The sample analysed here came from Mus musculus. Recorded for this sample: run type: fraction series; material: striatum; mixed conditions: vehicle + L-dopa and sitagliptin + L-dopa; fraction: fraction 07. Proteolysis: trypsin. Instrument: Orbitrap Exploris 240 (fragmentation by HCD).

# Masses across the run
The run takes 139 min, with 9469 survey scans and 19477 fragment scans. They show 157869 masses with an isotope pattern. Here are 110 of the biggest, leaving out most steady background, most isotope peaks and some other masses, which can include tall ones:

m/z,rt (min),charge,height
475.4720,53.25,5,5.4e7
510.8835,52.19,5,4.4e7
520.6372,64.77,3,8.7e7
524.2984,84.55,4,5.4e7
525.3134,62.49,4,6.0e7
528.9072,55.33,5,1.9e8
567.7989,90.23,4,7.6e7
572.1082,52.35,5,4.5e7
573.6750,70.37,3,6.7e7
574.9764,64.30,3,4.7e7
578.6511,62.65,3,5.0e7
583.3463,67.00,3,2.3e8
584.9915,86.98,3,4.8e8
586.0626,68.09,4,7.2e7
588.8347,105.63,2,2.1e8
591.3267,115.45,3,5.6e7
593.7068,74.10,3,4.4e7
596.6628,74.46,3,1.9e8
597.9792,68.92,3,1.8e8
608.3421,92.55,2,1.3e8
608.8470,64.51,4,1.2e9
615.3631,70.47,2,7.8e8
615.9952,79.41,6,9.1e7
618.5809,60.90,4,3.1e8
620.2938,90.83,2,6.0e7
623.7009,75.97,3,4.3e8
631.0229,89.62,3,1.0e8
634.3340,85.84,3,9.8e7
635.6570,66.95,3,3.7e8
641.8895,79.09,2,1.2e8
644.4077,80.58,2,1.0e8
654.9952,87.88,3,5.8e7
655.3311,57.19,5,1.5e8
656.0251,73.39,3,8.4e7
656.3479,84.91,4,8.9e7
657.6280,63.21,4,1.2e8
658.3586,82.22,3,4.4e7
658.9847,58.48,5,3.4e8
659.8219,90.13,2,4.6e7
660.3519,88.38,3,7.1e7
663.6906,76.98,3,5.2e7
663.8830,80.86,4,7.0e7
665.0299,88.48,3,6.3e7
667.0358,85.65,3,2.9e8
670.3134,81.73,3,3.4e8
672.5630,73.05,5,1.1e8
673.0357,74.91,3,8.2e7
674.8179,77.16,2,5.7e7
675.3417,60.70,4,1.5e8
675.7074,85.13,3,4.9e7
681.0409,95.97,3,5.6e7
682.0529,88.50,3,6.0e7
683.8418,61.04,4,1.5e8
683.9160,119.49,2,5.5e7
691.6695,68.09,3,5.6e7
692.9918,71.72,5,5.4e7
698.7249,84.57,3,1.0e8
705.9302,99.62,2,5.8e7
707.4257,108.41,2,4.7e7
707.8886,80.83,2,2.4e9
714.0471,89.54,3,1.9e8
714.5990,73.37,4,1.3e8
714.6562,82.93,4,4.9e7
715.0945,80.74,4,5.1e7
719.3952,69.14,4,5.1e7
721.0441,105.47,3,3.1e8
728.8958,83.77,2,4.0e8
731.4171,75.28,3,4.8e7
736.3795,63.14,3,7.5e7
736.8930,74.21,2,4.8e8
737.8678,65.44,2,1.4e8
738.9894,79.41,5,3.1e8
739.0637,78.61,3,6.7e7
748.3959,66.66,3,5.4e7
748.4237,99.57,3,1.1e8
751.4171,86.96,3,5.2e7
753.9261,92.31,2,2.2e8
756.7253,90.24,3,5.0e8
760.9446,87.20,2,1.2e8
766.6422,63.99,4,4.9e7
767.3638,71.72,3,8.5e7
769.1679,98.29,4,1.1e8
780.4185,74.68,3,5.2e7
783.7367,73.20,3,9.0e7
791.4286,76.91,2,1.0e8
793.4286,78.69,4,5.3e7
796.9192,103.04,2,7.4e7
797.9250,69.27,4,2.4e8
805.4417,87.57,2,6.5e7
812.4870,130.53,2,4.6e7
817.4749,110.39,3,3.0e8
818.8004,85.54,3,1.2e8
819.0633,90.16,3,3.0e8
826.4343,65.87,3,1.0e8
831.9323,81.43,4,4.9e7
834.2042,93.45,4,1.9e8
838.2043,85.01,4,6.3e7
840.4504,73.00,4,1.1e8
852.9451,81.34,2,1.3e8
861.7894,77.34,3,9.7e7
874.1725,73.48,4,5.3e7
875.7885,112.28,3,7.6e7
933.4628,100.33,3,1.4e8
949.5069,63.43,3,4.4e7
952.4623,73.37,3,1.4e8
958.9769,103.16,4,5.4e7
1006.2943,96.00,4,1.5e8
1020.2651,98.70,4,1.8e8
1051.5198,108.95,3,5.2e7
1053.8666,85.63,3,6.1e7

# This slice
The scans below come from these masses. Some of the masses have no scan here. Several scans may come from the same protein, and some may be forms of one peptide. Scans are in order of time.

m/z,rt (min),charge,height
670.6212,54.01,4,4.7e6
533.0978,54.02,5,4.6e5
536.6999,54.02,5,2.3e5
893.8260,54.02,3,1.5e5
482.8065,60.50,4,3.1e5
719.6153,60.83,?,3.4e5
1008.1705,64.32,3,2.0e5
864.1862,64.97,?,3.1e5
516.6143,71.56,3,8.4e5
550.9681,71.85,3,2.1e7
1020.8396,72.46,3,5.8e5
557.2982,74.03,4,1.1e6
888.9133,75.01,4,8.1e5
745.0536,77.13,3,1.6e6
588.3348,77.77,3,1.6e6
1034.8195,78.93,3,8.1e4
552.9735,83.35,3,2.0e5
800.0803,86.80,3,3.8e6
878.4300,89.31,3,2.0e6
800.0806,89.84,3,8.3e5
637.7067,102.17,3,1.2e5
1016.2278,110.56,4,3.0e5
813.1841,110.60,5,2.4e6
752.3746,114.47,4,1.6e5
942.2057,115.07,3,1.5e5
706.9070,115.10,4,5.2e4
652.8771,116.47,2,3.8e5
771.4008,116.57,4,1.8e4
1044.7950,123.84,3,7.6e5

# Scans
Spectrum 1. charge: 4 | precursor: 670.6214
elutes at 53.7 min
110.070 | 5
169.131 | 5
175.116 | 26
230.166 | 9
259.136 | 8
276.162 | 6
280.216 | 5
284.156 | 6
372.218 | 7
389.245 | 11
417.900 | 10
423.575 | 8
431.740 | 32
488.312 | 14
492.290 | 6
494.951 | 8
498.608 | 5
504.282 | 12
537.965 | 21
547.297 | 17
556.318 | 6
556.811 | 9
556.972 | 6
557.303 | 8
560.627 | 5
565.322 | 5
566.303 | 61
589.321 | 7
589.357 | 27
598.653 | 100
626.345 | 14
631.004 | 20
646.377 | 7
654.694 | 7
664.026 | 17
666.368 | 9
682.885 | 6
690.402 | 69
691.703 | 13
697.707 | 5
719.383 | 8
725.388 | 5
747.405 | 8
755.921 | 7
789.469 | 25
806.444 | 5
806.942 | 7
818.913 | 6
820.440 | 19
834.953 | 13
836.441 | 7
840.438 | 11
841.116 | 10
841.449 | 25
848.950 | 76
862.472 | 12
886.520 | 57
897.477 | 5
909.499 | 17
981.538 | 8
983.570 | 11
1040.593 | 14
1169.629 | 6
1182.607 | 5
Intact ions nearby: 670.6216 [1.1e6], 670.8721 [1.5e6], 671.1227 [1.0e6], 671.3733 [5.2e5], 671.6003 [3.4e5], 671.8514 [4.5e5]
Identified fragments:
| m/z | ion |
|---|---|
| 110.070 | immonium H |
| 175.116 | y1 |
| 230.166 | tag ion |
| 259.136 | y2-NH3 |
| 276.162 | y2 |
| 372.218 | y3-NH3 |
| 389.245 | y3 |
| 423.575 | b6^3 |
| 431.740 | b3^2 |
| 488.312 | y4 |
| 492.290 | y9^2 |
| 504.282 | b8^3 |
| 547.297 | b9^3 |
| 556.811 | b5^2 |
| 566.303 | b10^3 |
| 589.357 | y5 |
| 598.653 | b11^3 |
| 626.345 | b6-NH3^2 |
| 631.004 | b12^3 |
| 664.026 | b13^3 |
| 666.368 | prec-NH3^4 |
| 682.885 | b7-NH3^2 |
| 690.402 | y6 |
| 697.707 | b14^3 |
| 747.405 | b8-NH3^2 |
| 755.921 | b8^2 |
| 789.469 | y7 |
| 820.440 | b9^2 |
| 840.438 | b10-NH3^2 |
| 848.950 | b10^2 |
| 862.472 | b3 |
| 886.520 | y8 |
| 897.477 | b11^2 |
| 909.499 | y16^2 |
| 983.570 | y9 |
| 1040.593 | y10 |
| 1169.629 | y11 |
Suggested sequence: (+229.16)-K(+229.16)C(+57.02)DLHRLEEGPPVTTVLTR [0.99]

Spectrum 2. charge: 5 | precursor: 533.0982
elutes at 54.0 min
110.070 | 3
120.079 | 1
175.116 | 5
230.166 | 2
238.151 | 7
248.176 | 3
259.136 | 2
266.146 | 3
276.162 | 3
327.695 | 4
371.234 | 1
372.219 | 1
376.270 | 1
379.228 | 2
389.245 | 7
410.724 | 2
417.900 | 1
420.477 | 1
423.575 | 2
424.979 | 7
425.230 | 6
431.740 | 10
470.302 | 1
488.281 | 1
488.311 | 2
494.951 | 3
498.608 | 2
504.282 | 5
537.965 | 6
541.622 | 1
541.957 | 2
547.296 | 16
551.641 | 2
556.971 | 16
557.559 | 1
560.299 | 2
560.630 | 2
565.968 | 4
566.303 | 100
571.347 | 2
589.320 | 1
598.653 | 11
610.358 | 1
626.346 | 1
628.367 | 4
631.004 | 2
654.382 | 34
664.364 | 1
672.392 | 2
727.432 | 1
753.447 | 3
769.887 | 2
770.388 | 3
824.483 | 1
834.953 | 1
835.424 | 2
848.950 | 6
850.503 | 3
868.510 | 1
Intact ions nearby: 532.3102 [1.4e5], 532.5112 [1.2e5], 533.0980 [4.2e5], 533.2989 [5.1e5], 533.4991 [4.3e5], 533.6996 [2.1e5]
Relative to scan 1, this peptide measures about 18.00 Da lighter. Shared peaks include scan 1's b10^2, b10^3, b11^3, b12^3, y1, y2, y3 and y4. Moved by the same mass: that scan's y5 to 571.347, y6 to 672.392, y8 to 868.510.
Identified fragments:
| m/z | ion |
|---|---|
| 110.070 | immonium H |
| 175.116 | y1 |
| 230.166 | tag ion |
| 259.136 | y2-NH3 |
| 276.162 | y2 |
| 327.695 | y6-H2O^2 |
| 371.234 | y3-H2O |
| 372.219 | y3-NH3 |
| 389.245 | y3 |
| 423.575 | b6^3 |
| 431.740 | b3^2 |
| 470.302 | y4-H2O |
| 488.281 | b4^2 |
| 488.311 | y4 |
| 504.282 | b8^3 |
| 547.296 | b9^3 |
| 566.303 | b10^3 |
| 571.347 | y5 |
| 598.653 | b11^3 |
| 626.346 | b6-NH3^2 |
| 631.004 | b12^3 |
| 654.382 | y6-H2O |
| 672.392 | y6 |
| 753.447 | y7-H2O |
| 834.953 | y15-H2O^2 |
| 848.950 | b10^2 |
| 850.503 | y8-H2O |
| 868.510 | y8 |
Suggested sequence: (+229.16)-K(+229.16)C(+57.02)DLHRLEEGPPVTT(-18.01)VLTR [0.75]; or (+229.16)-K(+229.16)C(+57.02)DLHRLEEGPPVT(-18.01)TVLTR [0.10]

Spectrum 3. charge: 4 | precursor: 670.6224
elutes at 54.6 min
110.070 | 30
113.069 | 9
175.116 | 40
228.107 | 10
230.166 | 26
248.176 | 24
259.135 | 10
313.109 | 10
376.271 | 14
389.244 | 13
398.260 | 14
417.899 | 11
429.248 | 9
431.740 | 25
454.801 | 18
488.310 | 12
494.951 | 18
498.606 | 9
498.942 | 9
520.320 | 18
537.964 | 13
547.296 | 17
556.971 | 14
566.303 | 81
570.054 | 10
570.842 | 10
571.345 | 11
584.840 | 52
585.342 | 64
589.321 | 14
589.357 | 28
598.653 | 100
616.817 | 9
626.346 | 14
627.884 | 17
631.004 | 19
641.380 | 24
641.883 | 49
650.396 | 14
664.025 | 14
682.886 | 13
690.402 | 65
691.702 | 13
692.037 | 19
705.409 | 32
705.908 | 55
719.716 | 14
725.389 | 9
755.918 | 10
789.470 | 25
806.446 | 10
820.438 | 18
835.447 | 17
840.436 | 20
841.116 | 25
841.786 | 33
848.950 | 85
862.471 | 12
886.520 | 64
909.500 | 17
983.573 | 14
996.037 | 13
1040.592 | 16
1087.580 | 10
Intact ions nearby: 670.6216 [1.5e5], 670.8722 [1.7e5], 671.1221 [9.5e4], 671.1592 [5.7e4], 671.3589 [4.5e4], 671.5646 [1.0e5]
Same precursor as scan 1. The peaks in common include scan 1's y4, y5, y6, y7, y8, y9, y10 and y16^2.
Identified fragments:
| m/z | ion |
|---|---|
| 110.070 | immonium H |
| 175.116 | y1 |
| 230.166 | tag ion |
| 259.135 | y2-NH3 |
| 389.244 | y3 |
| 431.740 | b3^2 |
| 488.310 | y4 |
| 547.296 | b9^3 |
| 566.303 | b10^3 |
| 571.345 | y5-H2O |
| 589.357 | y5 |
| 598.653 | b11^3 |
| 626.346 | b6-NH3^2 |
| 631.004 | b12^3 |
| 664.025 | b13^3 |
| 682.886 | b7-NH3^2 |
| 690.402 | y6 |
| 755.918 | b8^2 |
| 789.470 | y7 |
| 820.438 | b9^2 |
| 840.436 | b10-NH3^2 |
| 848.950 | b10^2 |
| 862.471 | b3 |
| 886.520 | y8 |
| 909.500 | y16^2 |
| 983.573 | y9 |
| 1040.592 | y10 |
| 1087.580 | b15-H2O^2 |
Suggested sequence: (+229.16)-K(+229.16)C(+57.02)DLHRLEEGPPVTTVLTR [0.99]

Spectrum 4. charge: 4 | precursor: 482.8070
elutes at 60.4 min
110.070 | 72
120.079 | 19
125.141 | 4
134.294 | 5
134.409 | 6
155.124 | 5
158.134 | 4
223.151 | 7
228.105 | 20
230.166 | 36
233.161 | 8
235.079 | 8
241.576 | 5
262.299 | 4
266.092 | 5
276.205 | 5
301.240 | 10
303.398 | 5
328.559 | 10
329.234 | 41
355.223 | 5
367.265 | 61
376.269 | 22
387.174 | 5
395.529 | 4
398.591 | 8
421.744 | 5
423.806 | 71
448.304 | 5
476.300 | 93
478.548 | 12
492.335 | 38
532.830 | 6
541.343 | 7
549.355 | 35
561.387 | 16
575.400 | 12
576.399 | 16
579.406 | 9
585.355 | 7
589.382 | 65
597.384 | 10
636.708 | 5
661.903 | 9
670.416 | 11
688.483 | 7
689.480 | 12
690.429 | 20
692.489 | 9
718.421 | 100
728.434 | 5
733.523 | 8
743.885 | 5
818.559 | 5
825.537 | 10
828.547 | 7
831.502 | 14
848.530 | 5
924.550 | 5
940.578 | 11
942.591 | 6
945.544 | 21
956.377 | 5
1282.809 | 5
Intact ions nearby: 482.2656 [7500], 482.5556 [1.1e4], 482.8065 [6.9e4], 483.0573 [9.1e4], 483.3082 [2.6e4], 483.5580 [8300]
Identified fragments:
| m/z | ion |
|---|---|
| 110.070 | immonium H |
| 120.079 | immonium F |
| 230.166 | tag ion |
| 301.240 | a1 |
| 328.559 | y4^3 |
| 329.234 | b1 |
| 367.265 | y2^2 |
| 376.269 | y1 |
| 423.806 | y3^2 |
| 448.304 | a2 |
| 476.300 | b2 |
| 478.548 | prec-NH3^4 |
| 492.335 | y4^2 |
| 549.355 | y5^2 |
| 561.387 | a3 |
| 589.382 | b3 |
| 597.384 | y6-NH3^2 |
| 661.903 | y7-NH3^2 |
| 670.416 | y7^2 |
| 690.429 | a4 |
| 718.421 | b4 |
| 733.523 | y2 |
| 831.502 | b5 |
| 945.544 | b6 |
Suggested sequence: (+229.16)-VFIELNHIK(+229.16)K(+229.16) [0.99]

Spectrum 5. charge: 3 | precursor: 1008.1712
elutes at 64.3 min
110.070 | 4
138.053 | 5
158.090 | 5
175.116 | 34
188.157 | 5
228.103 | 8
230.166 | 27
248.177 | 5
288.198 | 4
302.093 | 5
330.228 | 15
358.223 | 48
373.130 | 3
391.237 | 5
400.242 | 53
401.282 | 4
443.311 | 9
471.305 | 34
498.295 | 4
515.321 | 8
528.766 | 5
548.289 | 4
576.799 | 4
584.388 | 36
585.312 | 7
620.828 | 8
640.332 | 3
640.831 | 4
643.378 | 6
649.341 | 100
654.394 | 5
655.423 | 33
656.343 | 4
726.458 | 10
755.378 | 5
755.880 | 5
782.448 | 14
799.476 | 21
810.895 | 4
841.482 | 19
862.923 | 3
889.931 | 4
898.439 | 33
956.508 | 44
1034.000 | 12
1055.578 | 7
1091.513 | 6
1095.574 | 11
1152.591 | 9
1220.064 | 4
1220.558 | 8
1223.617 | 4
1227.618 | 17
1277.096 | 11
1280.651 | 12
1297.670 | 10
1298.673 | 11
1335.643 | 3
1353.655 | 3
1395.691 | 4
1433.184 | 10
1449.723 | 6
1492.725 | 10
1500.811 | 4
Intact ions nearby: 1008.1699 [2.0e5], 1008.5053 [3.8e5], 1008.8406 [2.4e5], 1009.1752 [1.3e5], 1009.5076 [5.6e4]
Identified fragments:
| m/z | ion |
|---|---|
| 158.090 | y1-NH3 |
| 175.116 | y1 |
| 230.166 | tag ion |
| 288.198 | y2 |
| 302.093 | internal ADD |
| 330.228 | a1 |
| 358.223 | b1 |
| 373.130 | internal AADD |
| 400.242 | y6^2 |
| 401.282 | y3 |
| 443.311 | a2 |
| 471.305 | b2 |
| 498.295 | y4-NH3 |
| 515.321 | y4 |
| 548.289 | y9-NH3^2 |
| 576.799 | y10-NH3^2 |
| 584.388 | b3 |
| 585.312 | y10^2 |
| 620.828 | y11^2 |
| 640.332 | y12-H2O^2 |
| 640.831 | y12-NH3^2 |
| 649.341 | y12^2 |
| 654.394 | y5-NH3 |
| 655.423 | b4 |
| 726.458 | b5 |
| 755.378 | y14^2 |
| 755.880 | y14^2+i |
| 782.448 | y6-NH3 |
| 799.476 | y6 |
| 810.895 | y15-NH3^2 |
| 841.482 | b6 |
| 862.923 | y16^2 |
| 889.931 | y17-NH3^2 |
| 898.439 | y17^2 |
| 956.508 | b7 |
| 1034.000 | y20^2 |
| 1055.578 | b8 |
| 1091.513 | y21^2 |
| 1095.574 | b9-NH3 |
| 1152.591 | y10-NH3 |
| 1220.064 | y24^2 |
| 1220.558 | y24^2+i |
| 1227.618 | b10 |
| 1280.651 | b11-H2O |
| 1297.670 | y12 |
| 1298.673 | y12+i |
| 1492.725 | y14-NH3 |
Suggested sequence: (+229.16)-QILAADDVGDASQPDGAGPTDQRNLLR [0.99]

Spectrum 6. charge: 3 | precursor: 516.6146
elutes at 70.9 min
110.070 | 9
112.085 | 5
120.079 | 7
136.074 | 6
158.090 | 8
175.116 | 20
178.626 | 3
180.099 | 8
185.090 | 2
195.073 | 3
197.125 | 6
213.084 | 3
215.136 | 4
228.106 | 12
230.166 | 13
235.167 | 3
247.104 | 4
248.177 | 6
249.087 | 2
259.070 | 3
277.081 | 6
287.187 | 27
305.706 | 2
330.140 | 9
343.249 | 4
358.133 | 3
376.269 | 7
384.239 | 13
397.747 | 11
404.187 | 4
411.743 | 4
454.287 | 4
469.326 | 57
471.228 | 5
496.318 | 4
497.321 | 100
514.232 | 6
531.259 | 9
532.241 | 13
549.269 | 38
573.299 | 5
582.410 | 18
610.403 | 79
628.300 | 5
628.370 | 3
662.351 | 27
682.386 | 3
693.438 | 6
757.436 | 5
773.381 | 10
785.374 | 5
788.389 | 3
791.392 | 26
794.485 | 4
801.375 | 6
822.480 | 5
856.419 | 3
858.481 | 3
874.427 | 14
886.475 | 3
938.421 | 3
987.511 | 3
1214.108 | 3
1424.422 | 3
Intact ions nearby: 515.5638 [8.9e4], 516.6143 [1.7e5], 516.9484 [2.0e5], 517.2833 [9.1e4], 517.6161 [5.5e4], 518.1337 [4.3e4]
Identified fragments:
| m/z | ion |
|---|---|
| 112.085 | immonium R-NH3 |
| 136.074 | immonium Y |
| 158.090 | y1-NH3 |
| 175.116 | y1 |
| 230.166 | tag ion |
| 247.104 | internal T(-18.01)Y |
| 249.087 | internal M(+15.99)E-CO |
| 259.070 | internal M(+15.99)E-H2O |
| 277.081 | internal M(+15.99)E |
| 287.187 | b1 |
| 384.239 | b2 |
| 404.187 | y3-NH3 |
| 469.326 | a3 |
| 497.321 | b3 |
| 531.259 | y4-H2O |
| 532.241 | y4-NH3 |
| 549.269 | y4 |
| 582.410 | a4 |
| 610.403 | b4 |
| 662.351 | y5 |
| 693.438 | b5-CH4SO |
| 757.436 | b5 |
| 773.381 | y6-H2O |
| 791.392 | y6 |
| 822.480 | b6-CH4SO |
| 858.481 | a6 |
| 874.427 | y7-CH4SO |
| 886.475 | b6 |
| 938.421 | y7 |
| 987.511 | y8-CH4SO |
Suggested sequence: (+229.16)-GPILM(+15.99)ELQT(-18.01)YR [0.90]

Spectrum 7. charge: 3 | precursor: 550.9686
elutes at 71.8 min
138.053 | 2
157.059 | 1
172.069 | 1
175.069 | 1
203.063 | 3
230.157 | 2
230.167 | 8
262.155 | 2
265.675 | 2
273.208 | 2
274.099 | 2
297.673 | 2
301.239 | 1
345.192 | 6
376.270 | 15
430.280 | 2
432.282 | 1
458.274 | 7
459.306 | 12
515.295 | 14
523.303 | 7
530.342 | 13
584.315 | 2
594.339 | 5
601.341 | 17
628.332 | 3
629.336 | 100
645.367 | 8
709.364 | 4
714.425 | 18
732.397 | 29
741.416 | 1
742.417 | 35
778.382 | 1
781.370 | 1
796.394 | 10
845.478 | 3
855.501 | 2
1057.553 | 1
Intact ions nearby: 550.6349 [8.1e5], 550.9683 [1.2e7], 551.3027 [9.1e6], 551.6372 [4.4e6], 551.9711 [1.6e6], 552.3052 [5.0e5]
Identified fragments:
| m/z | ion |
|---|---|
| 172.069 | internal GN |
| 175.069 | internal SD-CO |
| 203.063 | internal SD |
| 230.157 | y2-CH4SO^2 |
| 230.167 | tag ion |
| 262.155 | y2^2 |
| 265.675 | y3-CH4SO^2 |
| 274.099 | internal SDA |
| 297.673 | y3^2 |
| 345.192 | b1 |
| 376.270 | y1 |
| 430.280 | a2 |
| 458.274 | b2 |
| 459.306 | y2-CH4SO |
| 515.295 | b3 |
| 523.303 | y2 |
| 530.342 | y3-CH4SO |
| 594.339 | y3 |
| 601.341 | a4 |
| 629.336 | b4 |
| 645.367 | y4-CH4SO |
| 709.364 | y4 |
| 714.425 | a5 |
| 732.397 | y5-CH4SO |
| 742.417 | b5 |
| 778.382 | y5-H2O |
| 796.394 | y5 |
| 845.478 | y6-CH4SO |
| 855.501 | b6 |
| 1057.553 | b8 |
Suggested sequence: (+229.16)-DIGNIISDAM(+15.99)K(+229.16) [0.99]

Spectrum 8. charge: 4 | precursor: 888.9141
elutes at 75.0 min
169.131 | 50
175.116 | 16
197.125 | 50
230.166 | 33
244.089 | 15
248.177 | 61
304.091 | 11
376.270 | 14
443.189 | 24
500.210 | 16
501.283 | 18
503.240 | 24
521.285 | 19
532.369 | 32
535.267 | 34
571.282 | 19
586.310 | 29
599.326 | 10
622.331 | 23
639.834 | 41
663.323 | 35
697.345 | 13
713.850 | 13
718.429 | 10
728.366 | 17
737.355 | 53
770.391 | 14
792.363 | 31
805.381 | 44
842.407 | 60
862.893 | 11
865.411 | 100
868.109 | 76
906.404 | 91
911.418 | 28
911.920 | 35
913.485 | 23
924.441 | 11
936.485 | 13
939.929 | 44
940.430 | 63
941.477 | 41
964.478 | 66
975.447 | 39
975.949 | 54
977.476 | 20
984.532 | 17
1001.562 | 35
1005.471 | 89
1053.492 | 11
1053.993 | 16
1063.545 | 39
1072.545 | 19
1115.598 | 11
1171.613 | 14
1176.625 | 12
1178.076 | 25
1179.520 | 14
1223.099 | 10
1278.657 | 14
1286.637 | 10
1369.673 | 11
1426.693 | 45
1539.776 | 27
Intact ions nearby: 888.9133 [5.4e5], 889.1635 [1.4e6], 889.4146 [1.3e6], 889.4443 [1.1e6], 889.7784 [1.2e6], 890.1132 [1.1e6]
Identified fragments: none
Suggested sequence: unidentified

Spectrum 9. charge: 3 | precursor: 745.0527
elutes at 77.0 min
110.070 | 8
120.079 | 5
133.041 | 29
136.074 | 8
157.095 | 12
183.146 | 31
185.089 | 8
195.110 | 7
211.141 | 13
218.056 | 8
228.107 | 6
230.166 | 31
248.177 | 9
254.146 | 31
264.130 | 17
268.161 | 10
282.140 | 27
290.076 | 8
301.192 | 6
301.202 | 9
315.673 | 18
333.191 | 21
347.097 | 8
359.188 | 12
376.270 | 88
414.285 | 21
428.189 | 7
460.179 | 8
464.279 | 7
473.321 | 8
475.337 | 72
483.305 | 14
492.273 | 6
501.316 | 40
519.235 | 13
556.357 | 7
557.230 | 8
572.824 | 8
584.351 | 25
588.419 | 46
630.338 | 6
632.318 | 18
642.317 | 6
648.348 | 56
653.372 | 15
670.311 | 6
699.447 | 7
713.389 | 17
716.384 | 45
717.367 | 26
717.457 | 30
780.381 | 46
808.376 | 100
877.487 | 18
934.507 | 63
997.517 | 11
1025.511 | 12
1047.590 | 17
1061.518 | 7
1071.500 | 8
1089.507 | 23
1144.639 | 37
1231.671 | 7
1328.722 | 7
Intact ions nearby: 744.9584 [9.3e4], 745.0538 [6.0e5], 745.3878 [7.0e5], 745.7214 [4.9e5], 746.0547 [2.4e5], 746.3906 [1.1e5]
Identified fragments:
| m/z | ion |
|---|---|
| 133.041 | immonium C(cam) |
| 157.095 | internal PS-CO |
| 183.146 | internal PL-CO |
| 185.089 | internal PS |
| 195.110 | internal PP |
| 211.141 | internal PL |
| 218.056 | internal GC(+57.02) |
| 230.166 | tag ion |
| 264.130 | internal PPS-H2O |
| 268.161 | internal PLG |
| 282.140 | internal PPS |
| 290.076 | internal C(+57.02)E |
| 301.202 | b1 |
| 347.097 | internal GC(+57.02)E |
| 376.270 | y1 |
| 414.285 | b2 |
| 428.189 | internal PLGC(+57.02) |
| 460.179 | internal LGC(+57.02)E |
| 473.321 | a3 |
| 475.337 | y2 |
| 483.305 | b3-H2O |
| 492.273 | internal PPSPL |
| 501.316 | b3 |
| 557.230 | internal PLGC(+57.02)E |
| 572.824 | y8^2 |
| 584.351 | b4-CH4SO |
| 588.419 | y3 |
| 630.338 | b4-H2O |
| 648.348 | b4 |
| 670.311 | internal PLGC(+57.02)EL |
| 699.447 | y4-H2O |
| 713.389 | y11^2 |
| 717.457 | y4 |
| 780.381 | a5 |
| 808.376 | b5 |
| 877.487 | y5 |
| 934.507 | y6 |
| 1025.511 | b8-CH4SO |
| 1047.590 | y7 |
| 1061.518 | a8 |
| 1071.500 | b8-H2O |
| 1089.507 | b8 |
| 1144.639 | y8 |
| 1231.671 | y9 |
| 1328.722 | y10 |
Suggested sequence: (+229.16)-ALSM(+15.99)C(+57.02)PPSPLGC(+57.02)ELVK(+229.16) [0.99]

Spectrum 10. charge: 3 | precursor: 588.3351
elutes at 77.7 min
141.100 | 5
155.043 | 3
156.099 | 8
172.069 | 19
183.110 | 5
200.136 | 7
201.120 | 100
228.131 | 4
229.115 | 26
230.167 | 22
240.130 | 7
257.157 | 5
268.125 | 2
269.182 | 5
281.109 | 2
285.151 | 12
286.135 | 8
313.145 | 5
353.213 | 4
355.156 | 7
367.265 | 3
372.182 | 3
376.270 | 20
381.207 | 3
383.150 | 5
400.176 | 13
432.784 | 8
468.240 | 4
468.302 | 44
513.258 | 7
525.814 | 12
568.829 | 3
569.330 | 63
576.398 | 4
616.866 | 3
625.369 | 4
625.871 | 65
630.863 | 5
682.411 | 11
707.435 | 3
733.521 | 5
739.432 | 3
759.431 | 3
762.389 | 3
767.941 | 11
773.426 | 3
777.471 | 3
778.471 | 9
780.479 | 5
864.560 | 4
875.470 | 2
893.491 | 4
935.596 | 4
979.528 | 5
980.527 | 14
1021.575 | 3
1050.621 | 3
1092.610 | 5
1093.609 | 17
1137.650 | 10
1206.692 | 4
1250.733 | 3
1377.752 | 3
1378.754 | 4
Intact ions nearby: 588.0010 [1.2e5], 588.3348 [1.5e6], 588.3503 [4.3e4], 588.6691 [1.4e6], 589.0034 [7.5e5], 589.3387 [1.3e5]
Identified fragments:
| m/z | ion |
|---|---|
| 172.069 | internal GN |
| 200.136 | internal NI-CO |
| 201.120 | a2 |
| 228.131 | internal NI |
| 229.115 | b2 |
| 230.167 | tag ion |
| 268.125 | b3-H2O |
| 285.151 | internal IGN |
| 286.135 | b3 |
| 367.265 | y2^2 |
| 372.182 | a4 |
| 376.270 | y1 |
| 383.150 | b4-NH3 |
| 400.176 | b4 |
| 432.784 | y3^2 |
| 468.302 | y4^2 |
| 513.258 | b5 |
| 525.814 | y5^2 |
| 569.330 | y6^2 |
| 616.866 | y7-H2O^2 |
| 625.871 | y7^2 |
| 682.411 | y8^2 |
| 733.521 | y2 |
| 739.432 | y9^2 |
| 759.431 | y10-NH3^2 |
| 767.941 | y10^2 |
| 864.560 | y3 |
| 935.596 | y4 |
| 1050.621 | y5 |
| 1137.650 | y6 |
| 1250.733 | y7 |
Suggested sequence: DIGNIISDAMK(+229.16)K(+229.16) [0.99]

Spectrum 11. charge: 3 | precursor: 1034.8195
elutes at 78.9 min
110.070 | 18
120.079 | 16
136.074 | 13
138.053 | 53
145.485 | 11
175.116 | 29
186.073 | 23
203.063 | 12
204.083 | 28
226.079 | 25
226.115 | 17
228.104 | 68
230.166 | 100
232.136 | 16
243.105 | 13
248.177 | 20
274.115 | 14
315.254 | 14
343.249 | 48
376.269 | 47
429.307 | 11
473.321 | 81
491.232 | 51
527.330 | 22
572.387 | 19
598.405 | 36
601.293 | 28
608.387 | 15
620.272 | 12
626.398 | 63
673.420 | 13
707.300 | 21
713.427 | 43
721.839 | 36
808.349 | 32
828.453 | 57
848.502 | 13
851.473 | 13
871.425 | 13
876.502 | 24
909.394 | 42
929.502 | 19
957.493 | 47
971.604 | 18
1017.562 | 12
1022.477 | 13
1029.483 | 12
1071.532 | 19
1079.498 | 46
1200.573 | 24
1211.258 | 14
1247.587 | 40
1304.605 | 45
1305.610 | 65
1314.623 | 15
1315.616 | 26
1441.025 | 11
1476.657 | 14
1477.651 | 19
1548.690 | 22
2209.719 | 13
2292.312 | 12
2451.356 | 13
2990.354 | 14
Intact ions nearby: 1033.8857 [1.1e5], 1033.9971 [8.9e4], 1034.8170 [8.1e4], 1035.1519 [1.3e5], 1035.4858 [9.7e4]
Identified fragments:
| m/z | ion |
|---|---|
| 175.116 | y1 |
| 203.063 | internal SD |
| 226.115 | internal GPA |
| 230.166 | tag ion |
| 232.136 | y2 |
| 243.105 | internal NQ |
| 315.254 | a1 |
| 343.249 | b1 |
| 491.232 | y5 |
| 527.330 | b3 |
| 598.405 | a4 |
| 608.387 | b4-H2O |
| 620.272 | y6 |
| 626.398 | b4 |
| 707.300 | y7 |
| 713.427 | b5 |
| 808.349 | y8 |
| 828.453 | b6 |
| 909.394 | y9 |
| 929.502 | a7 |
| 957.493 | b7 |
| 1022.477 | y10 |
| 1071.532 | b8 |
| 1079.498 | y11 |
| 1200.573 | b9 |
| 1247.587 | y13 |
| 1304.605 | y14 |
| 1305.610 | y14+i |
| 1314.623 | b10 |
| 1476.657 | y16 |
| 1477.651 | y16+i |
Suggested sequence: (+229.16)-LPSVSDENENQLAGDGPAGLTTSEGAMGR [0.99]

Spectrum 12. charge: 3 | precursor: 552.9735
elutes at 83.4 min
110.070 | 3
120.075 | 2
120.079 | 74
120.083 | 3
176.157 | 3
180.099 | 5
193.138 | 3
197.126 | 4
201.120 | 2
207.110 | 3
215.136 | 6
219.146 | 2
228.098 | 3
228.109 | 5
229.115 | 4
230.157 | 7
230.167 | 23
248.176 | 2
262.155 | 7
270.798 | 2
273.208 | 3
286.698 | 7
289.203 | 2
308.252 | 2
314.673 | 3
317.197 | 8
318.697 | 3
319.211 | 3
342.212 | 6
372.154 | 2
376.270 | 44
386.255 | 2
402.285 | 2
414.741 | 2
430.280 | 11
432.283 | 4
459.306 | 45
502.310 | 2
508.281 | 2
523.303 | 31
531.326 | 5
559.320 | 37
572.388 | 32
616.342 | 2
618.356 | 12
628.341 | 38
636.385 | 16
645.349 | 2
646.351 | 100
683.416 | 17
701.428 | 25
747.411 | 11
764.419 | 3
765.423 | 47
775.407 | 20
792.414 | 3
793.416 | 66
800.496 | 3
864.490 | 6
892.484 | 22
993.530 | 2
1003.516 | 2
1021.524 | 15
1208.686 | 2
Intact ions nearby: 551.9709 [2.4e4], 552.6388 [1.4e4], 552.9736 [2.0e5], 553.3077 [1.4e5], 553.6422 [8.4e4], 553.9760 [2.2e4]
Identified fragments:
| m/z | ion |
|---|---|
| 120.079 | immonium F |
| 201.120 | internal VE-CO |
| 229.115 | internal VE |
| 230.157 | y2-CH4SO^2 |
| 230.167 | tag ion |
| 262.155 | y2^2 |
| 286.698 | y3-CH4SO^2 |
| 289.203 | a1 |
| 317.197 | b1 |
| 318.697 | y3^2 |
| 376.270 | y1 |
| 402.285 | a2 |
| 430.280 | b2 |
| 459.306 | y2-CH4SO |
| 523.303 | y2 |
| 531.326 | a3 |
| 559.320 | b3 |
| 572.388 | y3-CH4SO |
| 618.356 | a4 |
| 628.341 | b4-H2O |
| 636.385 | y3 |
| 646.351 | b4 |
| 701.428 | y4-CH4SO |
| 747.411 | y4-H2O |
| 765.423 | y4 |
| 775.407 | b5-H2O |
| 793.416 | b5 |
| 800.496 | y5-CH4SO |
| 864.490 | y5 |
| 892.484 | b6 |
| 993.530 | a7 |
| 1003.516 | b7-H2O |
| 1021.524 | b7 |
Suggested sequence: (+229.16)-SLESFVELM(+15.99)K(+229.16) [0.99]

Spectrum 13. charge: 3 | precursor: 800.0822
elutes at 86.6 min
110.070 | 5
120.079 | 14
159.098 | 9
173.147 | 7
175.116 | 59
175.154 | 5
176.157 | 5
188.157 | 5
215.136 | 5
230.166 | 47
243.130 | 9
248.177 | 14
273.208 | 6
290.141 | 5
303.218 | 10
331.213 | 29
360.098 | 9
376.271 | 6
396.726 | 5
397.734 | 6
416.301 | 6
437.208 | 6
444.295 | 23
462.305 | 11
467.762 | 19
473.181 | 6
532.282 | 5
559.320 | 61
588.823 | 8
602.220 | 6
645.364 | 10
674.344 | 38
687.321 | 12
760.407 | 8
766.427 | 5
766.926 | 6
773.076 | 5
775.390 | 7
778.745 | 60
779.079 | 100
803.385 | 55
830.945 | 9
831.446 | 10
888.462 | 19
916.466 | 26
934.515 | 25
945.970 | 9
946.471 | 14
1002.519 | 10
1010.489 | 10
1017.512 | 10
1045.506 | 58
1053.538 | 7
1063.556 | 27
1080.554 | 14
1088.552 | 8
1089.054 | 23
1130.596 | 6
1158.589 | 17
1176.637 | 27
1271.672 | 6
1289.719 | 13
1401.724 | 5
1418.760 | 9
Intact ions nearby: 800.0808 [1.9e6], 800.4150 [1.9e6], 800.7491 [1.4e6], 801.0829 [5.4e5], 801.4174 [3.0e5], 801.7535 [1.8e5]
Identified fragments:
| m/z | ion |
|---|---|
| 120.079 | immonium F |
| 175.116 | y1 |
| 230.166 | tag ion |
| 290.141 | y2 |
| 303.218 | a1 |
| 331.213 | b1 |
| 360.098 | internal N(+0.98)DE |
| 397.734 | y4^2 |
| 416.301 | a2 |
| 437.208 | y3 |
| 444.295 | b2 |
| 473.181 | internal LN(+0.98)DE |
| 559.320 | b3 |
| 674.344 | b4 |
| 775.390 | a5 |
| 778.745 | prec-CH4SO^3 |
| 779.079 | prec-CH4SO^3+i |
| 803.385 | b5 |
| 916.466 | b6 |
| 934.515 | y6-CH4SO |
| 1017.512 | a7 |
| 1045.506 | b7 |
| 1063.556 | y7-CH4SO |
| 1130.596 | a8 |
| 1158.589 | b8 |
| 1176.637 | y8-CH4SO |
| 1271.672 | b9 |
| 1289.719 | y9-CH4SO |
| 1418.760 | y10-CH4SO |
Suggested sequence: (+229.16)-TLN(+0.98)DELEIIEGM(+15.99)K(+229.16)FDR [0.99]

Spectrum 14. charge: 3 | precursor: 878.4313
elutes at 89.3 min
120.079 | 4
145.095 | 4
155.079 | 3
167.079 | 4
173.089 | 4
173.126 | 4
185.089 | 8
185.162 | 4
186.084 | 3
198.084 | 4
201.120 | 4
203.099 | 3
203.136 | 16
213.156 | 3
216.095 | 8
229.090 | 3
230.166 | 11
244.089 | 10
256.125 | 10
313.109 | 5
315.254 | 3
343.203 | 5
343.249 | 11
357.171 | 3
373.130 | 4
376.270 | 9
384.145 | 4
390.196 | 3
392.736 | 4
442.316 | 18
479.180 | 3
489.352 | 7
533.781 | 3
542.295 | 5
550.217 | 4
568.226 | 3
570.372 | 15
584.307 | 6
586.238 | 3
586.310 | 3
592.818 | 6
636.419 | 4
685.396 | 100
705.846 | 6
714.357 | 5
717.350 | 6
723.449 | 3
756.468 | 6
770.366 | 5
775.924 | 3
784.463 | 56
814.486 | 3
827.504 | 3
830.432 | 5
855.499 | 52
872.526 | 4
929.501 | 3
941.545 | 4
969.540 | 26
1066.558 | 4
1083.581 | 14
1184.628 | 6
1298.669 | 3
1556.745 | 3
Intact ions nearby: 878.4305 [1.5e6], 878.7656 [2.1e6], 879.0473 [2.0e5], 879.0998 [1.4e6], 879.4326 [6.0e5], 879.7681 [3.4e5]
Identified fragments:
| m/z | ion |
|---|---|
| 145.095 | internal TA-CO |
| 155.079 | internal TA-H2O |
| 173.089 | internal TA |
| 173.126 | internal TV-CO |
| 185.089 | internal TT-H2O |
| 185.162 | internal VL-CO |
| 186.084 | internal AN |
| 198.084 | internal NT-H2O |
| 201.120 | internal TV |
| 203.099 | internal TT |
| 203.136 | y2 |
| 213.156 | internal VL |
| 216.095 | internal NT |
| 229.090 | internal NN |
| 230.166 | tag ion |
| 244.089 | internal QD |
| 315.254 | a1 |
| 343.249 | b1 |
| 373.130 | internal NEE |
| 442.316 | b2 |
| 570.372 | b3 |
| 685.396 | b4 |
| 756.468 | a5 |
| 784.463 | b5 |
| 827.504 | a6 |
| 855.499 | b6 |
| 941.545 | a7 |
| 969.540 | b7 |
| 1066.558 | b8-NH3 |
| 1083.581 | b8 |
| 1184.628 | b9 |
| 1298.669 | b10 |
| 1556.745 | b12 |
Suggested sequence: (+229.16)-LVQDVANNTNEEAGDGTTTATVLA [0.99]

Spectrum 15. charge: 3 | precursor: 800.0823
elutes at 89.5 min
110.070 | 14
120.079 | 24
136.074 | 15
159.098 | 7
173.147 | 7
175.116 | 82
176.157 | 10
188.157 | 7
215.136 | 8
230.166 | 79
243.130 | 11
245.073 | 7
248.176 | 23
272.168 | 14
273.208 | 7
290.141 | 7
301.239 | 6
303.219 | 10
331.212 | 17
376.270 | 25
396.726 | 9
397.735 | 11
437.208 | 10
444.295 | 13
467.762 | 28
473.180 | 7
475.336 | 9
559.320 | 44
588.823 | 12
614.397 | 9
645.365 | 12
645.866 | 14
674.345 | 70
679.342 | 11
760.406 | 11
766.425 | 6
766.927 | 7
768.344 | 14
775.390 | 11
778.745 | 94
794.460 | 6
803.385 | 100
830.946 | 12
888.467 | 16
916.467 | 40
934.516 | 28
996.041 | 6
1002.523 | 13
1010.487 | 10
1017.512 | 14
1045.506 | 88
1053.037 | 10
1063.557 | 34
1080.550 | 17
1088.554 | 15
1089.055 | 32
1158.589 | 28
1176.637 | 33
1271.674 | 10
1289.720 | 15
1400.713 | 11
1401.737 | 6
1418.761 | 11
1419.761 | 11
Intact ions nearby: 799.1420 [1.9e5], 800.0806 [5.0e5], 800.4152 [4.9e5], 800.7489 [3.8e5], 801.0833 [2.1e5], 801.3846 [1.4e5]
The same precursor as scan 13, but 3 min later. The peaks in common include scan 13's b6, b7, b8, b9, y1, y2, y3 and y4^2.
Identified fragments:
| m/z | ion |
|---|---|
| 120.079 | immonium F |
| 175.116 | y1 |
| 215.136 | internal EL-CO |
| 230.166 | tag ion |
| 243.130 | internal EL |
| 245.073 | internal DE |
| 290.141 | y2 |
| 303.219 | a1 |
| 331.212 | b1 |
| 397.735 | y4^2 |
| 437.208 | y3 |
| 444.295 | b2 |
| 473.180 | internal LN(+0.98)DE |
| 559.320 | b3 |
| 674.345 | b4 |
| 775.390 | a5 |
| 778.745 | prec-CH4SO^3 |
| 794.460 | y4 |
| 803.385 | b5 |
| 916.467 | b6 |
| 934.516 | y6-CH4SO |
| 1017.512 | a7 |
| 1045.506 | b7 |
| 1063.557 | y7-CH4SO |
| 1158.589 | b8 |
| 1176.637 | y8-CH4SO |
| 1271.674 | b9 |
| 1289.720 | y9-CH4SO |
| 1400.713 | b10 |
| 1418.761 | y10-CH4SO |
| 1419.761 | y10-CH4SO+i |
Suggested sequence: (+229.16)-TLN(+0.98)DELEIIEGM(+15.99)K(+229.16)FDR [0.99]

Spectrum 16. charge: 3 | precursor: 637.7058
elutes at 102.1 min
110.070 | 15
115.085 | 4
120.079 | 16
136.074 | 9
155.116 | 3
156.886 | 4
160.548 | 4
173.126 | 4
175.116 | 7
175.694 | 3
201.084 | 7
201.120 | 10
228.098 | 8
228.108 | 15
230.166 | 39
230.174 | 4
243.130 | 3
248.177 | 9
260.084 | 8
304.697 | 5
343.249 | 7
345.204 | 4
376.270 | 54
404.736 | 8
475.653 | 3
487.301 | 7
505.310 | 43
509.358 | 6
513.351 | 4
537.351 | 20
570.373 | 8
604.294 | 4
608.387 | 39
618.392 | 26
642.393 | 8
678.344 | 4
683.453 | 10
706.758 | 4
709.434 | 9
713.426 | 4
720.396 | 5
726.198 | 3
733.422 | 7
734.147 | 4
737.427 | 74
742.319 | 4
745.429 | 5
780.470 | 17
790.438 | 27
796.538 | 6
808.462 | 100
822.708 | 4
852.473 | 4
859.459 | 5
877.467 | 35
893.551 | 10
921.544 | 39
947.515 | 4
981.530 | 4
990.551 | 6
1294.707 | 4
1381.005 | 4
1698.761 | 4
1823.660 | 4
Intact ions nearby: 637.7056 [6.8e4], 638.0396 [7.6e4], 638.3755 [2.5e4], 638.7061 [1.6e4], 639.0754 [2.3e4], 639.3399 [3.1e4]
Identified fragments:
| m/z | ion |
|---|---|
| 173.126 | internal LS-CO |
| 201.084 | internal AE |
| 201.120 | internal LS |
| 230.166 | tag ion |
| 243.130 | internal LE |
| 260.084 | internal SGD |
| 376.270 | y1 |
| 487.301 | y2-H2O |
| 505.310 | y2 |
| 509.358 | a3 |
| 537.351 | b3 |
| 608.387 | b4 |
| 618.392 | y3 |
| 709.434 | a5 |
| 733.422 | y4 |
| 737.427 | b5 |
| 780.470 | a6 |
| 790.438 | y5 |
| 808.462 | b6 |
| 859.459 | y6-H2O |
| 877.467 | y6 |
| 893.551 | a7 |
| 921.544 | b7 |
| 990.551 | y7 |
Suggested sequence: (+229.16)-PPLAEALLSGDLEK(+229.16) [0.99]

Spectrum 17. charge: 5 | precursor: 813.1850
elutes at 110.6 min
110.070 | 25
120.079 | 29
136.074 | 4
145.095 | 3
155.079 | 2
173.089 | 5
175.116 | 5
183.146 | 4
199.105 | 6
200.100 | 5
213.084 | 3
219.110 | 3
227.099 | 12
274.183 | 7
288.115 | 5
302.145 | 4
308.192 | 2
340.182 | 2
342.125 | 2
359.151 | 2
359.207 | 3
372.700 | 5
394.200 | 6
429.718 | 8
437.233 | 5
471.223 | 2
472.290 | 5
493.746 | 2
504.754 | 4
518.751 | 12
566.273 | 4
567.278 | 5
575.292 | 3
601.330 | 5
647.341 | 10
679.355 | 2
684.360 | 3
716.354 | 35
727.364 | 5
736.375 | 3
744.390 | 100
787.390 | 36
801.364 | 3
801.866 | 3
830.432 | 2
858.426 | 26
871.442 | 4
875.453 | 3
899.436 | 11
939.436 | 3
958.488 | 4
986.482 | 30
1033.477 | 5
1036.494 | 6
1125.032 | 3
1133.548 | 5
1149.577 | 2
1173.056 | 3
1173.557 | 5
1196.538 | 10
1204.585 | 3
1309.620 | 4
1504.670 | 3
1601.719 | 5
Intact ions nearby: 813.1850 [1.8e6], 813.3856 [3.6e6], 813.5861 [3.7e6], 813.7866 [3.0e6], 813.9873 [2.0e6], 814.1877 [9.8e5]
Identified fragments:
| m/z | ion |
|---|---|
| 110.070 | immonium H |
| 120.079 | immonium F |
| 136.074 | immonium Y |
| 145.095 | internal AT-CO |
| 155.079 | internal AT-H2O |
| 173.089 | internal AT |
| 175.116 | y1 |
| 199.105 | internal PE-CO |
| 200.100 | internal AQ |
| 213.084 | internal DP |
| 219.110 | internal FA |
| 227.099 | internal PE |
| 274.183 | y2 |
| 288.115 | internal TAD |
| 308.192 | internal PPL |
| 340.182 | internal PLE |
| 342.125 | internal DPE |
| 359.151 | internal ATAD |
| 359.207 | b1 |
| 372.700 | y6^2 |
| 437.233 | internal EPPL |
| 472.290 | b2 |
| 566.273 | internal PPLEE |
| 601.330 | b3 |
| 647.341 | y5 |
| 679.355 | internal PPLEEL |
| 716.354 | b4 |
| 727.364 | y6-NH3 |
| 744.390 | y6 |
| 787.390 | b5 |
| 830.432 | a6 |
| 858.426 | b6 |
| 958.488 | a7 |
| 986.482 | b7 |
| 1033.477 | y9 |
| 1133.548 | b8 |
| 1173.056 | y20^2 |
| 1173.557 | y20^2+i |
| 1196.538 | y10 |
| 1204.585 | b9 |
| 1309.620 | y11 |
Suggested sequence: (+229.16)-EIEDAAQFATADPEPPLEELGYHIYSSDPPFEVR [0.99]

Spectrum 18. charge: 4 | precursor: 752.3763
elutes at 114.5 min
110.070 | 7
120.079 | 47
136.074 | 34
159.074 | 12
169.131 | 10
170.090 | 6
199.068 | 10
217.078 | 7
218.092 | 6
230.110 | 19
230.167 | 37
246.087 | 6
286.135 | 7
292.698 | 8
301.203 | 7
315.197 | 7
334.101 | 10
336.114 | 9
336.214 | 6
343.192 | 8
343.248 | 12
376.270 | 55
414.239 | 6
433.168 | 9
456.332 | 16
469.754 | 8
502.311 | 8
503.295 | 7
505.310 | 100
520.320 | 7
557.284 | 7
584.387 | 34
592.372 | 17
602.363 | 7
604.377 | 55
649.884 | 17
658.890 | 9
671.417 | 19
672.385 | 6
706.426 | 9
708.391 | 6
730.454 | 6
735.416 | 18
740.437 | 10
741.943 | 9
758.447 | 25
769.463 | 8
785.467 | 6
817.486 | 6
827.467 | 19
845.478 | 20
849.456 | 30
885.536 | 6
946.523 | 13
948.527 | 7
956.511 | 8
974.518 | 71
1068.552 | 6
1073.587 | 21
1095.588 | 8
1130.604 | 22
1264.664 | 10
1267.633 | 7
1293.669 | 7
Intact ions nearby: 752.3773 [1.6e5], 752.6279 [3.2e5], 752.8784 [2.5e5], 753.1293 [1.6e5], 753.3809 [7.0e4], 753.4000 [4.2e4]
Identified fragments:
| m/z | ion |
|---|---|
| 120.079 | immonium F |
| 136.074 | immonium Y |
| 199.068 | internal SE-H2O |
| 217.078 | internal SE |
| 218.092 | internal NM-CO |
| 230.167 | tag ion |
| 246.087 | internal NM |
| 286.135 | internal EVG |
| 334.101 | internal DAM(+15.99) |
| 336.114 | internal GYD |
| 343.248 | b1 |
| 376.270 | y1 |
| 433.168 | internal M(+15.99)LGD |
| 456.332 | b2 |
| 505.310 | y2 |
| 584.387 | b3 |
| 604.377 | y3 |
| 671.417 | b4 |
| 730.454 | a5 |
| 735.416 | y4 |
| 740.437 | b5-H2O |
| 758.447 | b5 |
| 817.486 | a6 |
| 827.467 | b6-H2O |
| 845.478 | b6 |
| 849.456 | y5 |
| 946.523 | a7 |
| 948.527 | y6 |
| 956.511 | b7-H2O |
| 974.518 | b7 |
| 1073.587 | b8 |
| 1095.588 | y7 |
| 1130.604 | b9 |
| 1267.633 | y9 |
| 1293.669 | b10 |
Suggested sequence: (+229.16)-ILQSSSEVGYDAM(+15.99)LGDFVNMVEK(+229.16) [0.99]

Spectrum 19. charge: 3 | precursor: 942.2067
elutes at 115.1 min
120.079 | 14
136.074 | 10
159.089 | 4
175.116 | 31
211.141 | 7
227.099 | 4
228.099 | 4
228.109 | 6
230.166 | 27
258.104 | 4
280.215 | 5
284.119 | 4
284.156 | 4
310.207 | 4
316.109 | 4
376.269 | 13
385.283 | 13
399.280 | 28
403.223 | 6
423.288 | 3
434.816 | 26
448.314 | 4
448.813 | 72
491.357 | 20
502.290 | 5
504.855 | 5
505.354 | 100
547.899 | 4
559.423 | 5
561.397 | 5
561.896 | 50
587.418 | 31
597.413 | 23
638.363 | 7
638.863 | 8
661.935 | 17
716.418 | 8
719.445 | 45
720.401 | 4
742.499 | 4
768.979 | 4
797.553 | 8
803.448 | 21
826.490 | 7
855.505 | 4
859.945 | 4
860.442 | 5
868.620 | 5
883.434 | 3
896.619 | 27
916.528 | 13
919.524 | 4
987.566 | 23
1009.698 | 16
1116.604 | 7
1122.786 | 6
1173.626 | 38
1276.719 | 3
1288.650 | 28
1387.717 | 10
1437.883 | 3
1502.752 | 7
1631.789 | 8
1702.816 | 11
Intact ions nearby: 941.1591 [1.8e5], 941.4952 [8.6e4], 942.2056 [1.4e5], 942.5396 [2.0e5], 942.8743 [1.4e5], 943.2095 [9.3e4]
Identified fragments:
| m/z | ion |
|---|---|
| 175.116 | y1 |
| 211.141 | internal PL |
| 230.166 | tag ion |
| 258.104 | internal GEA |
| 310.207 | internal PLV |
| 316.109 | internal AED |
| 399.280 | b3^2 |
| 403.223 | y3 |
| 423.288 | internal PLVI |
| 448.813 | b4^2 |
| 502.290 | y4 |
| 505.354 | b5^2 |
| 559.423 | a1 |
| 561.896 | b6^2 |
| 587.418 | b1 |
| 597.413 | b7^2 |
| 661.935 | b8^2 |
| 716.418 | y6 |
| 719.445 | b9^2 |
| 768.979 | b10^2 |
| 797.553 | b3 |
| 803.448 | y7 |
| 826.490 | b11^2 |
| 868.620 | a4 |
| 896.619 | b4 |
| 916.528 | y8 |
| 919.524 | b13^2 |
| 987.566 | y9 |
| 1009.698 | b5 |
| 1116.604 | y10 |
| 1122.786 | b6 |
| 1173.626 | y11 |
| 1288.650 | y12 |
| 1387.717 | y13 |
| 1437.883 | b9 |
| 1502.752 | y14 |
| 1631.789 | y15 |
| 1702.816 | y16 |
Suggested sequence: (+229.16)-K(+229.16)PLVIIAEDVDGEALSTLVLN(+0.98)R [0.98]

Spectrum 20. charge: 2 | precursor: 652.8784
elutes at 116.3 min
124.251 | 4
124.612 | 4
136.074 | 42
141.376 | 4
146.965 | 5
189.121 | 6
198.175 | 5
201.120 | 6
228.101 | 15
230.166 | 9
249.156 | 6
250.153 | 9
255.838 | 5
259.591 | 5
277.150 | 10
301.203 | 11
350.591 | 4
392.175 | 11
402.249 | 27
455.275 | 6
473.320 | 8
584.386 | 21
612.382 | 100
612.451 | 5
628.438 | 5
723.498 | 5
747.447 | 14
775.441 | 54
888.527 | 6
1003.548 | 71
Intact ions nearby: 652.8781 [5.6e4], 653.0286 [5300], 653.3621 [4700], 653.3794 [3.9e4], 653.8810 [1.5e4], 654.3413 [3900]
Identified fragments:
| m/z | ion |
|---|---|
| 136.074 | immonium Y |
| 189.121 | y2 |
| 230.166 | tag ion |
| 249.156 | internal IY-CO |
| 277.150 | internal IY |
| 301.203 | b1 |
| 392.175 | internal YLD |
| 402.249 | b2 |
| 584.386 | a4 |
| 612.382 | b4 |
| 747.447 | a5 |
| 775.441 | b5 |
| 888.527 | b6 |
| 1003.548 | b7 |
Suggested sequence: (+229.16)-ATPIYLDILG [0.99]

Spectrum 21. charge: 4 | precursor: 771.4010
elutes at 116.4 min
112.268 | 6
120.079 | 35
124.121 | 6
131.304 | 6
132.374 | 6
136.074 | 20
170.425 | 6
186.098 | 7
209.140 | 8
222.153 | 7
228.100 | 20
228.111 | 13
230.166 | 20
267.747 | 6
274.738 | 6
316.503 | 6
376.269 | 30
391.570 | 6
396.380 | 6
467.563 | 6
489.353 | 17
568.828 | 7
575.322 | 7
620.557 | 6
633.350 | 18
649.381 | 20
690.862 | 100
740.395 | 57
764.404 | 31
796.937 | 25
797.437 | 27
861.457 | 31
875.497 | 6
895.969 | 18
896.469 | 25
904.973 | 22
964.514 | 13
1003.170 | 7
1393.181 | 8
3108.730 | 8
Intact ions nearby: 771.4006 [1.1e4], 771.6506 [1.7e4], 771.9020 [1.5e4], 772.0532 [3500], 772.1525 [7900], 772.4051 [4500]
Identified fragments:
| m/z | ion |
|---|---|
| 120.079 | immonium F |
| 136.074 | immonium Y |
| 230.166 | tag ion |
| 376.269 | y1 |
| 489.353 | y2 |
| 568.828 | b6^2 |
| 633.350 | b7^2 |
| 649.381 | y3 |
| 690.862 | b8^2 |
| 740.395 | b9^2 |
| 764.404 | y4 |
| 796.937 | b10^2 |
| 797.437 | b10^2+i |
| 861.457 | b11^2 |
| 895.969 | b12-H2O^2 |
| 896.469 | b12-H2O^2+i |
| 904.973 | b12^2 |
| 964.514 | y6 |
Suggested sequence: (+229.16)-ESSK(+229.16)VFEDVLESFYSIDC(+57.02)IK(+229.16) [0.99]

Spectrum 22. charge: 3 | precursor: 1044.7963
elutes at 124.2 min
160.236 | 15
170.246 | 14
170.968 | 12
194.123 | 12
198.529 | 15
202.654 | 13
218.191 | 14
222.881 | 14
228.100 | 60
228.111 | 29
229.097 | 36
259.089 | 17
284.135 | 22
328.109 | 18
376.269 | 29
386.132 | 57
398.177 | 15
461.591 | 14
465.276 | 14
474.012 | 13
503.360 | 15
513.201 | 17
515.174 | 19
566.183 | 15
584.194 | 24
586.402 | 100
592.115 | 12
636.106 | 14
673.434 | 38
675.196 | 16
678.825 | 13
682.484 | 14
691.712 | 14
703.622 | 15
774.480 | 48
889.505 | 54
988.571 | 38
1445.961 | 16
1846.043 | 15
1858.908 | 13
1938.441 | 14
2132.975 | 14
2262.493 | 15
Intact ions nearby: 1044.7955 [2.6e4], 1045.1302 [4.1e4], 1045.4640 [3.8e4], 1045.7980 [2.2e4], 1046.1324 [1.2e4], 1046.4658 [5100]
Identified fragments: none
Suggested sequence: no peptide assigned

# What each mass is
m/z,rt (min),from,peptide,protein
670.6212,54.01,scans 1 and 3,(+229.16)-K(+229.16)C(+57.02)DLHRLEEGPPVTTVLTR,Pdha1
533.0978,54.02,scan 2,(+229.16)-K(+229.16)C(+57.02)DLHRLEEGPPVTT(-18.01)VLTR (site uncertain),Pdha1
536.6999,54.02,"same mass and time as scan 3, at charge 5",(+229.16)-K(+229.16)C(+57.02)DLHRLEEGPPVTTVLTR,Pdha1
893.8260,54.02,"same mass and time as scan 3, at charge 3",(+229.16)-K(+229.16)C(+57.02)DLHRLEEGPPVTTVLTR,Pdha1
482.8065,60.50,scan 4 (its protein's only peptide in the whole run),(+229.16)-VFIELNHIK(+229.16)K(+229.16),Madd (rests on one peptide)
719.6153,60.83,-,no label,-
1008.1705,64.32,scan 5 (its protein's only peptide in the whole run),(+229.16)-QILAADDVGDASQPDGAGPTDQRNLLR,Zbtb7a (rests on one peptide)
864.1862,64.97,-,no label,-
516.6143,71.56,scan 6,(+229.16)-GPILM(+15.99)ELQT(-18.01)YR,Pdha1
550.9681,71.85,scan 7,(+229.16)-DIGNIISDAM(+15.99)K(+229.16),Hspd1
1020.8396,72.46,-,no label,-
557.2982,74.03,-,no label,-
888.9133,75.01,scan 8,no label,-
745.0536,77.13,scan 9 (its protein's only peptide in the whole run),(+229.16)-ALSM(+15.99)C(+57.02)PPSPLGC(+57.02)ELVK(+229.16),Igfbp5 (rests on one peptide)
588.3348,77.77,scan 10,DIGNIISDAMK(+229.16)K(+229.16),Hspd1
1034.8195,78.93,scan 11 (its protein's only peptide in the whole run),(+229.16)-LPSVSDENENQLAGDGPAGLTTSEGAMGR,Cnst (rests on one peptide)
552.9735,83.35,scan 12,(+229.16)-SLESFVELM(+15.99)K(+229.16),-
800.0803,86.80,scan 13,(+229.16)-TLN(+0.98)DELEIIEGM(+15.99)K(+229.16)FDR,Hspd1
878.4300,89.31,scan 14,(+229.16)-LVQDVANNTNEEAGDGTTTATVLA,Hspd1
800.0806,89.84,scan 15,(+229.16)-TLN(+0.98)DELEIIEGM(+15.99)K(+229.16)FDR,Hspd1
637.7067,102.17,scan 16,(+229.16)-PPLAEALLSGDLEK(+229.16),Ddi2
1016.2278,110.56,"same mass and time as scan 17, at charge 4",(+229.16)-EIEDAAQFATADPEPPLEELGYHIYSSDPPFEVR,Pdha1
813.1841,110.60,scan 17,(+229.16)-EIEDAAQFATADPEPPLEELGYHIYSSDPPFEVR,Pdha1
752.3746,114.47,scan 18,(+229.16)-ILQSSSEVGYDAM(+15.99)LGDFVNMVEK(+229.16),Hspd1
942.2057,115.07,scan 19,(+229.16)-K(+229.16)PLVIIAEDVDGEALSTLVLN(+0.98)R,Hspd1
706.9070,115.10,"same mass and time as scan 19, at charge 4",(+229.16)-K(+229.16)PLVIIAEDVDGEALSTLVLN(+0.98)R,Hspd1
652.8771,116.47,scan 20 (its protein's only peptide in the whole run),(+229.16)-ATPIYLDILG,Ntrk3 (rests on one peptide)
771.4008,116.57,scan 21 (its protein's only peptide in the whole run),(+229.16)-ESSK(+229.16)VFEDVLESFYSIDC(+57.02)IK(+229.16),Paxbp1 (rests on one peptide)
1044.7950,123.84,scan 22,no label,-

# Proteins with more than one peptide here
- Scans 1, 2, 3, 6 and 17: 3 peptides of Pyruvate dehydrogenase E1 component subunit alpha, somatic form, mitochondrial (Pdha1, P35486). These scans cover residues 40-58, 278-288 and 345-378 of its 390 residues.
- Scans 7, 10, 13, 14, 15, 18 and 19: 6 peptides of 60 kDa heat shock protein, mitochondrial (Hspd1, P63038). These scans cover residues 97-120, 181-192, 206-221, 269-290 and 494-516 of its 573 residues.